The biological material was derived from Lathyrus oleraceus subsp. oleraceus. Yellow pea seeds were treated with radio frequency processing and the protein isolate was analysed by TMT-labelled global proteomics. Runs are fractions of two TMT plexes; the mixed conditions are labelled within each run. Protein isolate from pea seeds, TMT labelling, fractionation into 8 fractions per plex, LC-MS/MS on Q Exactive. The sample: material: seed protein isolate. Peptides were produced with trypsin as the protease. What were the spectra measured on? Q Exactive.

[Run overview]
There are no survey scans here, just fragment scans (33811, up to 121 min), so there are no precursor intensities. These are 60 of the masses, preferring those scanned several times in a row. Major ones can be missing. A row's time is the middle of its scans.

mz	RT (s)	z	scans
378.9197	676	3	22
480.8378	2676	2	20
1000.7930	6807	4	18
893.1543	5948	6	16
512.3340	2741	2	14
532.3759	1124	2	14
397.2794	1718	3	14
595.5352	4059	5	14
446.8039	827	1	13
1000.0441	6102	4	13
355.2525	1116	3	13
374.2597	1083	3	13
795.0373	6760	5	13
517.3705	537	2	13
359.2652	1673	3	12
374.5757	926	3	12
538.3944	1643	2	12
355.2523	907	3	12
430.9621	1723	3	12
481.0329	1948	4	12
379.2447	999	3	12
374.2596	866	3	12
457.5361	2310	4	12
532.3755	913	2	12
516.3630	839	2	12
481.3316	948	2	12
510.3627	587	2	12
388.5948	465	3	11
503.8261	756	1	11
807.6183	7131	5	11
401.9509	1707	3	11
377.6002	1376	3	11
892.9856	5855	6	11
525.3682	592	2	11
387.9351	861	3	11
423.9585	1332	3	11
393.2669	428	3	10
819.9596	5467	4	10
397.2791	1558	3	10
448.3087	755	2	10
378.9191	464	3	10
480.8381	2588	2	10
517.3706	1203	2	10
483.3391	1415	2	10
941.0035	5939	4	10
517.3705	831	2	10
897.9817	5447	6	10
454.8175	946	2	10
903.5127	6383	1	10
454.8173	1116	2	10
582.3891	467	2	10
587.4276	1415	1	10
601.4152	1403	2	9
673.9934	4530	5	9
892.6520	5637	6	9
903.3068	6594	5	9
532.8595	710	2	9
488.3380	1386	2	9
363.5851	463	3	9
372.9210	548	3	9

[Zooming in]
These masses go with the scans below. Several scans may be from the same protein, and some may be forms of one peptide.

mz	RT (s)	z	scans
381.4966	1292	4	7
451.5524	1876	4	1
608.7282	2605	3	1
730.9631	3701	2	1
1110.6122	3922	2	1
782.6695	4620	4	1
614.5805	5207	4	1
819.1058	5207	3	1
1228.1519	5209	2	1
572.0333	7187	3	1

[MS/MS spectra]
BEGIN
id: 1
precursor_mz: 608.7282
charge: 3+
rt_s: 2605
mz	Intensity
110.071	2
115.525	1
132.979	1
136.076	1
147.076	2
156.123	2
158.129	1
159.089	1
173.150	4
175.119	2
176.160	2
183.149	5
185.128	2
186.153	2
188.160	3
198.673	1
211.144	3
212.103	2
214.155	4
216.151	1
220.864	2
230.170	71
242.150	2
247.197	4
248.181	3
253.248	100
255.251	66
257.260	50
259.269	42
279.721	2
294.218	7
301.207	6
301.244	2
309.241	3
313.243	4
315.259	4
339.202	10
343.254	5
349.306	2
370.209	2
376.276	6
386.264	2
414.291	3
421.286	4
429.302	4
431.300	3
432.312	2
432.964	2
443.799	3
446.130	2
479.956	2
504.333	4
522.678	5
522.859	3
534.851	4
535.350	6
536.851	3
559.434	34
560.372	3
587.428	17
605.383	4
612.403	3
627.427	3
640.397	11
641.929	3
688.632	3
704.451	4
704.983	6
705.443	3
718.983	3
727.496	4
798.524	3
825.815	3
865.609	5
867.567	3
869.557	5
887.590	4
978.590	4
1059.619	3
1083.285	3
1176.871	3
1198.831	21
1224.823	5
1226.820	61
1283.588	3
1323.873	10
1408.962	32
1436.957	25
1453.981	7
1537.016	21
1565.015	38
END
Assigned peaks:
| m/z | ion |
|---|---|
| 147.08 | y2 |
| 230.17 | whole tag |
| 242.15 | y3-H2O |
| 294.22 | b1++ |
| 339.20 | int PIQ |
| 370.21 | y4-H2O |
| 559.43 | a1 |
| 587.43 | b1 |
| 640.40 | int PNAK(+229.16) |
| 718.98 | b7++ |
| 798.52 | b3 |
| 869.56 | b4 |
| 1198.83 | a5 |
| 1226.82 | b5 |
| 1323.87 | b6 |
| 1408.96 | a7 |
| 1436.96 | b7 |
| 1537.02 | a8 |
| 1565.02 | b8 |
What it could be:
  (+229.16)-K(+229.16)PNAK(+229.16)PIQIAG [0.99]
Protein: SHSP domain-containing protein (KIW84_021206, A0A9D4Y7Q9)

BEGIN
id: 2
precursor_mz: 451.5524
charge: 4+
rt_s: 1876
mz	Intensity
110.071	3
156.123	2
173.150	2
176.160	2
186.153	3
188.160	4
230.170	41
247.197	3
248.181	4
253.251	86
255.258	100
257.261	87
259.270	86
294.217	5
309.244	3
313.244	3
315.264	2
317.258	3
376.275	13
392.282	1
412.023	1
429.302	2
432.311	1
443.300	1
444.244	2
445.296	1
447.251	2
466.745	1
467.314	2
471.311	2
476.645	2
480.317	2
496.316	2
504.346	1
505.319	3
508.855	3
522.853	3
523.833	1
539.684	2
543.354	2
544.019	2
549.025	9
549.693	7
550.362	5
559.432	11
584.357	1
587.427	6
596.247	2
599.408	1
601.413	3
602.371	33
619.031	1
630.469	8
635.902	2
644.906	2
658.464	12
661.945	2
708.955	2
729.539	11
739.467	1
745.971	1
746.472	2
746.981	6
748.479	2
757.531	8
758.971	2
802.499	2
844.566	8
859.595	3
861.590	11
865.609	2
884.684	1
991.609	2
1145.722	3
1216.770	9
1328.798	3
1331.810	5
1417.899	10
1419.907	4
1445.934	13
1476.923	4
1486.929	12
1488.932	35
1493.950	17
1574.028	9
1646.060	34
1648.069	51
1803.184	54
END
Assigned peaks:
| m/z | ion |
|---|---|
| 230.17 | whole tag |
| 294.22 | b1++ |
| 376.28 | y1 |
| 471.31 | y4-H2O++ |
| 476.65 | b7+++ |
| 480.32 | y4++ |
| 505.32 | y2 |
| 523.83 | y5++ |
| 559.43 | a1 |
| 584.36 | y3-H2O |
| 587.43 | b1 |
| 601.41 | b5++ |
| 602.37 | y3 |
| 630.47 | a2 |
| 658.46 | b2 |
| 729.54 | a3 |
| 757.53 | b3 |
| 844.57 | b4 |
| 1145.72 | y6 |
| 1216.77 | y7 |
| 1803.18 | parent |
What it could be:
  (+229.16)-K(+229.16)AVSK(+229.16)PEK(+229.16) [0.99]
Protein: HMG box domain-containing protein (KIW84_034208, A0A9D4Y281)

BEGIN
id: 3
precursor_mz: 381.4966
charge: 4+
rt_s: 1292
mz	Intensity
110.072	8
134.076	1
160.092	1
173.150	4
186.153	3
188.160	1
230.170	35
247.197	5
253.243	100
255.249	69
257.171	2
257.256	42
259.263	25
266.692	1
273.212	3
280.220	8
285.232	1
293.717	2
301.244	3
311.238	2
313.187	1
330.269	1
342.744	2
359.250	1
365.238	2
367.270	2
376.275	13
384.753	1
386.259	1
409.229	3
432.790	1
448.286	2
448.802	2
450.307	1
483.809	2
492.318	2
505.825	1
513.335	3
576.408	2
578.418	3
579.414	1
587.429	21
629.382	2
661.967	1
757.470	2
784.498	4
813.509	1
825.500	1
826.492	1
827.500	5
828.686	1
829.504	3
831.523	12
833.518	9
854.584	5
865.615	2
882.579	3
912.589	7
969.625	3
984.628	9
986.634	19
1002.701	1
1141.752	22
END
Assigned peaks:
| m/z | ion |
|---|---|
| 110.07 | immonium H |
| 230.17 | whole tag |
| 257.17 | y2++ |
| 342.74 | b2++ |
| 359.25 | y1-NH3 |
| 376.28 | y1 |
| 432.79 | b4-H2O++ |
| 505.83 | b5++ |
| 513.34 | y2 |
| 587.43 | b1 |
| 854.58 | a4 |
| 882.58 | b4 |
What it could be:
  (+229.16)-K(+229.16)PPTQHK(+229.16) [0.75]
Protein: 60S ribosomal protein L5 (KIW84_045387, A0A9D5AU47), if the peptide is right

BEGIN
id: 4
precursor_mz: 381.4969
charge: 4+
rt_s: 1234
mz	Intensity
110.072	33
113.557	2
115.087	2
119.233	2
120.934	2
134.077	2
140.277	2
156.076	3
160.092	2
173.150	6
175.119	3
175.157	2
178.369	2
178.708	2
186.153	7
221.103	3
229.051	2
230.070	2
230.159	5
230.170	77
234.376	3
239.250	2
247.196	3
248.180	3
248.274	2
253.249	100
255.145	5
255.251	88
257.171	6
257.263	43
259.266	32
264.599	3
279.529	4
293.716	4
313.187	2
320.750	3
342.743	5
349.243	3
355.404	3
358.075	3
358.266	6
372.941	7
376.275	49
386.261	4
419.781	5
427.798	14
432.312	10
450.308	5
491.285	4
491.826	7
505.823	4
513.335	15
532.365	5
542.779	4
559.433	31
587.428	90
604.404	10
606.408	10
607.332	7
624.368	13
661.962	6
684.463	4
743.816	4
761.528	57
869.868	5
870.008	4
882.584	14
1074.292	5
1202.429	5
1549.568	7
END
Assigned peaks:
| m/z | ion |
|---|---|
| 110.07 | immonium H |
| 230.17 | whole tag |
| 257.17 | y2++ |
| 342.74 | b2++ |
| 358.27 | y1-H2O |
| 376.28 | y1 |
| 505.82 | b5++ |
| 513.34 | y2 |
| 559.43 | a1 |
| 587.43 | b1 |
| 624.37 | y3-NH3 |
| 882.58 | b4 |
What it could be:
  (+229.16)-K(+229.16)PPTQHK(+229.16) [0.80]
Protein: 60S ribosomal protein L5 (KIW84_045387, A0A9D5AU47), if the peptide is right

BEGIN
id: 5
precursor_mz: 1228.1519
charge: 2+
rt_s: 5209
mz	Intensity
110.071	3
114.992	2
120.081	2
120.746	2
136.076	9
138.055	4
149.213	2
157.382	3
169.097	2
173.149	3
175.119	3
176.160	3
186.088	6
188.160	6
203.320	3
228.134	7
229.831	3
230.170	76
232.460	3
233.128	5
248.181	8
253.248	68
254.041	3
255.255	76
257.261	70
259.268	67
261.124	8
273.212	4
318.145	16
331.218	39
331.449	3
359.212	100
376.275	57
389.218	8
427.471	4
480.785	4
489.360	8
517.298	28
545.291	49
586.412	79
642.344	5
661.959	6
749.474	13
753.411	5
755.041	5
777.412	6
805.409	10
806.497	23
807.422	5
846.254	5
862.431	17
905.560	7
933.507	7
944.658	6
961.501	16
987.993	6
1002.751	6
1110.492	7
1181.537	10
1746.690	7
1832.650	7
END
Assigned peaks:
| m/z | ion |
|---|---|
| 136.08 | immonium Y |
| 186.09 | int NA |
| 228.13 | int IN |
| 230.17 | whole tag |
| 233.13 | int PY-CO |
| 261.12 | int PY |
| 318.15 | int PYG |
| 331.22 | a1 |
| 359.21 | b1 |
| 376.28 | y1 |
| 489.36 | y2 |
| 517.30 | a2 |
| 545.29 | b2 |
| 586.41 | y3 |
| 642.34 | b3 |
| 749.47 | y4 |
| 777.41 | a4 |
| 805.41 | b4 |
| 806.50 | y5 |
| 862.43 | b5 |
| 905.56 | y6 |
| 933.51 | a6 |
| 961.50 | b6 |
| 1110.49 | b7 |
| 1181.54 | b8 |
What it could be:
  [+229.1629]-EWPYGVC[+45.9877]AINAAVGYPIK[+229.1629] [0.90]
Protein: Uncharacterized protein (KIW84_071809, A0A9D4VK09)

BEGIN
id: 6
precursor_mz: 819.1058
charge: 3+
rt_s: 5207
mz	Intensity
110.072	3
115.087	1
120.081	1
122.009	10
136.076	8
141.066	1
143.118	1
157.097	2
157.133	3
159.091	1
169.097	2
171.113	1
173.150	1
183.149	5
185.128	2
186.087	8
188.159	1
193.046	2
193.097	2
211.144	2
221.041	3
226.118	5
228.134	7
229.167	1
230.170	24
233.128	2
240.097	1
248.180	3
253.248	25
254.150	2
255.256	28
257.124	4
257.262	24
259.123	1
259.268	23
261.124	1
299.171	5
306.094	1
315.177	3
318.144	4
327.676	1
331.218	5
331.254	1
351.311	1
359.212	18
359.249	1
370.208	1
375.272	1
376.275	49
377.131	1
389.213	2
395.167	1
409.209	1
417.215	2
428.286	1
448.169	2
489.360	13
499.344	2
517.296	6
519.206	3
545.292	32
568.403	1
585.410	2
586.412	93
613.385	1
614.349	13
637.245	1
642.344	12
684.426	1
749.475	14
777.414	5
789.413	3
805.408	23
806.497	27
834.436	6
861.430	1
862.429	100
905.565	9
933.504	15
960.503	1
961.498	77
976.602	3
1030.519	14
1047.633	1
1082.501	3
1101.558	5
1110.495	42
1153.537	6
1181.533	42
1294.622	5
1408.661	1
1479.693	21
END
The same neutral mass as scan 5, in a different charge state and at about the same time. The peaks in common include that scan's b7, b8, y1, y2, y3, y4, y5 and y6.
Assigned peaks:
| m/z | ion |
|---|---|
| 136.08 | immonium Y |
| 143.12 | int AV-CO |
| 157.10 | int GV |
| 157.13 | int AI-CO |
| 159.09 | immonium W |
| 171.11 | int AV |
| 183.15 | int PI-CO |
| 185.13 | int AI |
| 186.09 | int NA |
| 193.05 | int C[+45.9877]A-CO |
| 211.14 | int PI |
| 221.04 | int C[+45.9877]A |
| 228.13 | int IN |
| 230.17 | whole tag |
| 233.13 | int PY-CO |
| 257.12 | int NAA |
| 261.12 | int PY |
| 299.17 | int AIN |
| 306.09 | int GVC[+45.9877] |
| 318.14 | int PYG |
| 331.22 | a1 |
| 359.21 | b1 |
| 359.25 | y1-NH3 |
| 370.21 | int AINA |
| 376.28 | y1 |
| 377.13 | int GVC[+45.9877]A |
| 417.22 | int PYGV |
| 448.17 | int C[+45.9877]AIN |
| 489.36 | y2 |
| 517.30 | a2 |
| 545.29 | b2 |
| 568.40 | y3-H2O |
| 586.41 | y3 |
| 614.35 | a3 |
| 637.25 | int PYGVC[+45.9877]A |
| 642.34 | b3 |
| 749.48 | y4 |
| 777.41 | a4 |
| 805.41 | b4 |
| 806.50 | y5 |
| 834.44 | a5 |
| 862.43 | b5 |
| 905.57 | y6 |
| 933.50 | a6 |
| 961.50 | b6 |
| 976.60 | y7 |
| 1047.63 | y8 |
| 1082.50 | a7 |
| 1110.50 | b7 |
| 1153.54 | a8 |
| 1181.53 | b8 |
| 1294.62 | b9 |
| 1408.66 | b10 |
| 1479.69 | b11 |
What it could be:
  [+229.1629]-EWPYGVC[+45.9877]AINAAVGYPIK[+229.1629] [0.90]
Protein: Uncharacterized protein (KIW84_071809, A0A9D4VK09)

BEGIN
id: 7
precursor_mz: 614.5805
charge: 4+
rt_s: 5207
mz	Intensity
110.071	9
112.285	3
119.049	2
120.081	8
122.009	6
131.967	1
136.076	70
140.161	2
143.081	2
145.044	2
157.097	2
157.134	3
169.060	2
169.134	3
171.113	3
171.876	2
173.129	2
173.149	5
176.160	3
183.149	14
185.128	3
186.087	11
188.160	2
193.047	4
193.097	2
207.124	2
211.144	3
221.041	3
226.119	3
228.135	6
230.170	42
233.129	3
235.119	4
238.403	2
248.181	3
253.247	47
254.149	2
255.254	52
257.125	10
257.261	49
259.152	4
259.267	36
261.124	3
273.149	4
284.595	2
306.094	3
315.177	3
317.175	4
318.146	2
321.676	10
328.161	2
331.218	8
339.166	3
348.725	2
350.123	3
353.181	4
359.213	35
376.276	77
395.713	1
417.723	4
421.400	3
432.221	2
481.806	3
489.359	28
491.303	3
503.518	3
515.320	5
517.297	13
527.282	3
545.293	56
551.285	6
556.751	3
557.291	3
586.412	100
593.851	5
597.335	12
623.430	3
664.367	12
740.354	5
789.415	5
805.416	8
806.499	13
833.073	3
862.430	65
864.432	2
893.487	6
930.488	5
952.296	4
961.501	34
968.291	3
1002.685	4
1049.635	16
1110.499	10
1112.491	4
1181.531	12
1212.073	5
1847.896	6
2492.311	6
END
The same neutral mass as scan 6, at another charge and at about the same time. Shared peaks include scan 6's b5, b6, b7, b8, y1, y2, y3 and y5.
Assigned peaks:
| m/z | ion |
|---|---|
| 136.08 | immonium Y |
| 143.08 | int AA |
| 157.10 | int GV |
| 157.13 | int AI-CO |
| 171.11 | int AV |
| 183.15 | int PI-CO |
| 185.13 | int AI |
| 186.09 | int NA |
| 193.05 | int C[+45.9877]A-CO |
| 211.14 | int PI |
| 221.04 | int C[+45.9877]A |
| 228.14 | int IN |
| 230.17 | whole tag |
| 233.13 | int PY-CO |
| 257.13 | int NAA |
| 261.12 | int PY |
| 306.09 | int GVC[+45.9877] |
| 318.15 | int PYG |
| 331.22 | a1 |
| 359.21 | b1 |
| 376.28 | y1 |
| 489.36 | y2 |
| 517.30 | a2 |
| 527.28 | b2-H2O |
| 545.29 | b2 |
| 586.41 | y3 |
| 805.42 | b4 |
| 806.50 | y5 |
| 862.43 | b5 |
| 961.50 | b6 |
| 1110.50 | b7 |
| 1181.53 | b8 |
What it could be:
  [+229.1629]-EWPYGVC[+45.9877]AINAAVGYPIK[+229.1629] [0.90]
Protein: Uncharacterized protein (KIW84_071809, A0A9D4VK09)

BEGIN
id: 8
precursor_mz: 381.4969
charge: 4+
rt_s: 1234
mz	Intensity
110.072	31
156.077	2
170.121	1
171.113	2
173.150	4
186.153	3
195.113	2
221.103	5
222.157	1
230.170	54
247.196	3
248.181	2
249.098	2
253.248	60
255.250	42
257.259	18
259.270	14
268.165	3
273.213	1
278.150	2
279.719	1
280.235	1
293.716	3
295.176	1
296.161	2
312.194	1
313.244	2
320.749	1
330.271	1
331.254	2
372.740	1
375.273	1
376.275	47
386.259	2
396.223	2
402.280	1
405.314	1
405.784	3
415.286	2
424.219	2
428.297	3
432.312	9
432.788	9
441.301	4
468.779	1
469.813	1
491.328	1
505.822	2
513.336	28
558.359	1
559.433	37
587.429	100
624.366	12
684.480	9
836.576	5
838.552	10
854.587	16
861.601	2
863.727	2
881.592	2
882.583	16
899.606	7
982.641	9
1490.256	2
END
Assigned peaks:
| m/z | ion |
|---|---|
| 110.07 | immonium H |
| 195.11 | int PP |
| 230.17 | whole tag |
| 278.15 | int PPT-H2O |
| 296.16 | int PPT |
| 376.28 | y1 |
| 424.22 | int PPTQ |
| 432.79 | b4-H2O++ |
| 468.78 | y6++ |
| 505.82 | b5++ |
| 513.34 | y2 |
| 559.43 | a1 |
| 587.43 | b1 |
| 624.37 | y3-NH3 |
| 684.48 | b2 |
| 854.59 | a4 |
| 882.58 | b4 |
What it could be:
  (+229.16)-K(+229.16)PPTQHK(+229.16) [0.75]
Protein: 60S ribosomal protein L5 (KIW84_045387, A0A9D5AU47), if the peptide is right

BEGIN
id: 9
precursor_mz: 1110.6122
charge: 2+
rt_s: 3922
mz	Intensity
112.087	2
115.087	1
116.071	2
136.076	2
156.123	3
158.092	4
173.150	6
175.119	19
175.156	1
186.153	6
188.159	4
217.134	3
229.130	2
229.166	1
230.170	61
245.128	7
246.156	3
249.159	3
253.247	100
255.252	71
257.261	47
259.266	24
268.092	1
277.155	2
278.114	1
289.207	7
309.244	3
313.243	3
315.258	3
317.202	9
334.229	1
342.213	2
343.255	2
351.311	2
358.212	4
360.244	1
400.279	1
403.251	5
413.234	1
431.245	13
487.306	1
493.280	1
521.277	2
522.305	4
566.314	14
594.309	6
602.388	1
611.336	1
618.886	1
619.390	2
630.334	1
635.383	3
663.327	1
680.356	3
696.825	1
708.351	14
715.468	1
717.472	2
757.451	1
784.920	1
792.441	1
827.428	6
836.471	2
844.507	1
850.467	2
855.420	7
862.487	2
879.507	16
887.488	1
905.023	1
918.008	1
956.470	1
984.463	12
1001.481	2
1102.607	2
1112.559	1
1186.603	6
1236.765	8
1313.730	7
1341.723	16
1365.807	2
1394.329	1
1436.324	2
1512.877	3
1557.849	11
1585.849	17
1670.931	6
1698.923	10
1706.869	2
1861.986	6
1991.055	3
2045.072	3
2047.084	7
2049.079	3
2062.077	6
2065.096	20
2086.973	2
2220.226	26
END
Assigned peaks:
| m/z | ion |
|---|---|
| 112.09 | immonium R-NH3 |
| 136.08 | immonium Y |
| 158.09 | y1-NH3 |
| 175.12 | y1 |
| 229.13 | y2-NH3 |
| 230.17 | whole tag |
| 246.16 | y2 |
| 289.21 | a1 |
| 317.20 | b1 |
| 342.21 | y3-NH3 |
| 358.21 | int PFL |
| 403.25 | a2 |
| 413.23 | b2-H2O |
| 431.25 | b2 |
| 521.28 | int PFLY |
| 522.31 | y4 |
| 566.31 | a3 |
| 594.31 | b3 |
| 602.39 | int K(+229.16)PF |
| 618.89 | y8++ |
| 635.38 | y5 |
| 680.36 | a4 |
| 708.35 | b4 |
| 715.47 | int K(+229.16)PFL |
| 827.43 | a5 |
| 855.42 | b5 |
| 862.49 | y7-NH3 |
| 879.51 | y7 |
| 956.47 | a6 |
| 984.46 | b6 |
| 1236.77 | y8 |
| 1313.73 | a7 |
| 1341.72 | b7 |
| 1365.81 | y9 |
| 1512.88 | y10 |
| 1557.85 | a9 |
| 1585.85 | b9 |
| 1670.93 | a10 |
| 1698.92 | b10 |
| 1861.99 | b11 |
| 2220.23 | parent |
What it could be:
  (+229.16)-SNYNFEK(+229.16)PFLYLAR [0.99]
Protein: GTP-binding nuclear protein (KIW84_050992, A0A9D4WLG9)

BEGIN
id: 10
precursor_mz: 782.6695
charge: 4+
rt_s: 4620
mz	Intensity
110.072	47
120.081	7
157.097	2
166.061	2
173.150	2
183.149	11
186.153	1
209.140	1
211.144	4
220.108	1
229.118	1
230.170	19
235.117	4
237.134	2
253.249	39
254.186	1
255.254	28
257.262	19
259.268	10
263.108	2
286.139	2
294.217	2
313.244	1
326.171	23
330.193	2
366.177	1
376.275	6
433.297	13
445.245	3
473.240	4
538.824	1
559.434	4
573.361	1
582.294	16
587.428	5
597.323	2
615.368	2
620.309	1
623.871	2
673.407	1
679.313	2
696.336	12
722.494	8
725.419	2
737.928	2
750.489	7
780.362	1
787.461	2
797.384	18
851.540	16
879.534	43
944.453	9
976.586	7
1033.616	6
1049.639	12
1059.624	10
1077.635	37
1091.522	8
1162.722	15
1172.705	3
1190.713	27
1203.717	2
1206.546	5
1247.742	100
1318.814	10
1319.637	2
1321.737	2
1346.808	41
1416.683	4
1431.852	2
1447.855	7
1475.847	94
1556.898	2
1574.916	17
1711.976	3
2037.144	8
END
Assigned peaks:
| m/z | ion |
|---|---|
| 110.07 | immonium H |
| 120.08 | immonium F |
| 157.10 | int GV |
| 183.15 | int PL-CO |
| 209.14 | int VH-CO |
| 211.14 | int PL |
| 229.12 | int VE |
| 230.17 | whole tag |
| 235.12 | int HP |
| 237.13 | int VH |
| 286.14 | int GVE |
| 294.22 | b1++ |
| 326.17 | int PLD |
| 366.18 | int EVH |
| 376.28 | y1 |
| 433.30 | y2 |
| 473.24 | int PLDF |
| 559.43 | a1 |
| 582.29 | y3 |
| 587.43 | b1 |
| 597.32 | int PTIGVE |
| 615.37 | b7-H2O++ |
| 620.31 | int PLDFF |
| 679.31 | y4-NH3 |
| 696.34 | y4 |
| 722.49 | a2 |
| 750.49 | b2 |
| 780.36 | y5-NH3 |
| 797.38 | y5 |
| 851.54 | a3 |
| 879.53 | b3 |
| 944.45 | y6 |
| 976.59 | b4 |
| 1049.64 | a5 |
| 1059.62 | b5-H2O |
| 1077.64 | b5 |
| 1091.52 | y7 |
| 1162.72 | a6 |
| 1172.71 | b6-H2O |
| 1190.71 | b6 |
| 1206.55 | y8 |
| 1247.74 | b7 |
| 1318.81 | a8 |
| 1319.64 | y9 |
| 1346.81 | b8 |
| 1416.68 | y10 |
| 1447.86 | a9 |
| 1475.85 | b9 |
| 1556.90 | b10-H2O |
| 1574.92 | b10 |
| 1711.98 | b11 |
| 2037.14 | b14 |
What it could be:
  [+229.1629]-K[+229.1629]YEPTIGVEVHPLDFFTNC[+45.9877]GK[+229.1629] [0.90]
Protein: GTP-binding nuclear protein (KIW84_050992, A0A9D4WLG9)

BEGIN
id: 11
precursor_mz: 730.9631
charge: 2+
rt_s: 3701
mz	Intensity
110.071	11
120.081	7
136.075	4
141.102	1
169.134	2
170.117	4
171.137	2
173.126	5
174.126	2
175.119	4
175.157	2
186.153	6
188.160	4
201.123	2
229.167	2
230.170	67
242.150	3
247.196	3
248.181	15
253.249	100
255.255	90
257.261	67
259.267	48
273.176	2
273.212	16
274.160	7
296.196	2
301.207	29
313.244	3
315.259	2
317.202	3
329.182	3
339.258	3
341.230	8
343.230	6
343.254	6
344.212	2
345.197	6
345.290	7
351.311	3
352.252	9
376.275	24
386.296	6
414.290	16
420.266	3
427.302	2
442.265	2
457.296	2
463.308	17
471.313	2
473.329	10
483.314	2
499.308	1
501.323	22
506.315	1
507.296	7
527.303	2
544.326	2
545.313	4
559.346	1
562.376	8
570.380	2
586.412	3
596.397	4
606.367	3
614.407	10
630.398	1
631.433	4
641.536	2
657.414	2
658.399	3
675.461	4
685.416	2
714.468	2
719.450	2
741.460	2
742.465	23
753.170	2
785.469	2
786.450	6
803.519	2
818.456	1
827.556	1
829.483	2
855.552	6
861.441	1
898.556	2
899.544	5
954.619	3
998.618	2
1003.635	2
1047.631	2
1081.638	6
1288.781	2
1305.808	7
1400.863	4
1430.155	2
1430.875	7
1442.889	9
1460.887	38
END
Assigned peaks:
| m/z | ion |
|---|---|
| 230.17 | whole tag |
| 376.28 | y1 |
| 457.30 | b2 |
| 463.31 | y2 |
| 562.38 | y3 |
| 570.38 | b3 |
| 657.41 | b4 |
| 675.46 | y4 |
| 786.45 | b5 |
| 899.54 | b6 |
| 998.62 | b7 |
What it could be:
  (+229.16)-VQLSELVSK(+229.16) [0.75]
Protein: HTH myb-type domain-containing protein (KIW84_057208, A0A9D5ANI7), if the peptide is right

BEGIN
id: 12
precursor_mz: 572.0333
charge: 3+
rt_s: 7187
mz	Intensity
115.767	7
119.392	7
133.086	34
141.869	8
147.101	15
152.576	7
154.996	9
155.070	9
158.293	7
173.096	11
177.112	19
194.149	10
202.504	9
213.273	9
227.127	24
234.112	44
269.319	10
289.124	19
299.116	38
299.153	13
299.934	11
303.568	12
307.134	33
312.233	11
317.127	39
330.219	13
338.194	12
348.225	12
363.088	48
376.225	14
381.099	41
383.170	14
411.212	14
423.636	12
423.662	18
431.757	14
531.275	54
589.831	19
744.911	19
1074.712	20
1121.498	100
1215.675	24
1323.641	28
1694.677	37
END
Assigned peaks: none made
What it could be: not identified

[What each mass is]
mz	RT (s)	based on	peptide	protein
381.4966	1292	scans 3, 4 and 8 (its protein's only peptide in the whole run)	(+229.16)-K(+229.16)PPTQHK(+229.16) (uncertain)	60S ribosomal protein L5 (A0A9D5AU47), if the peptide is right (rests on one peptide)
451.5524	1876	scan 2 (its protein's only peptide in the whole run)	(+229.16)-K(+229.16)AVSK(+229.16)PEK(+229.16)	HMG box domain-containing protein (A0A9D4Y281) (rests on one peptide)
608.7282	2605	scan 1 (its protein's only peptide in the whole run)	(+229.16)-K(+229.16)PNAK(+229.16)PIQIAG	SHSP domain-containing protein (A0A9D4Y7Q9) (rests on one peptide)
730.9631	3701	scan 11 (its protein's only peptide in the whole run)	(+229.16)-VQLSELVSK(+229.16) (uncertain)	HTH myb-type domain-containing protein (A0A9D5ANI7), if the peptide is right (rests on one peptide)
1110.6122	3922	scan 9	(+229.16)-SNYNFEK(+229.16)PFLYLAR	GTP-binding nuclear protein (A0A9D4WLG9)
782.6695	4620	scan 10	[+229.1629]-K[+229.1629]YEPTIGVEVHPLDFFTNC[+45.9877]GK[+229.1629]	GTP-binding nuclear protein (A0A9D4WLG9)
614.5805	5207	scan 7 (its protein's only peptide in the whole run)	[+229.1629]-EWPYGVC[+45.9877]AINAAVGYPIK[+229.1629]	Uncharacterized protein (A0A9D4VK09) (rests on one peptide)
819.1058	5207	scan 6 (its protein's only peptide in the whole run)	[+229.1629]-EWPYGVC[+45.9877]AINAAVGYPIK[+229.1629]	Uncharacterized protein (A0A9D4VK09) (rests on one peptide)
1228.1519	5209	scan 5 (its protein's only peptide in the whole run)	[+229.1629]-EWPYGVC[+45.9877]AINAAVGYPIK[+229.1629]	Uncharacterized protein (A0A9D4VK09) (rests on one peptide)
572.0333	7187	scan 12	no label	-

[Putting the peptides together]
- Scans 9 and 10: 2 peptides of GTP-binding nuclear protein (KIW84_050992, A0A9D4WLG9). These scans cover residues 41-61 and 156-169 of its 221 residues.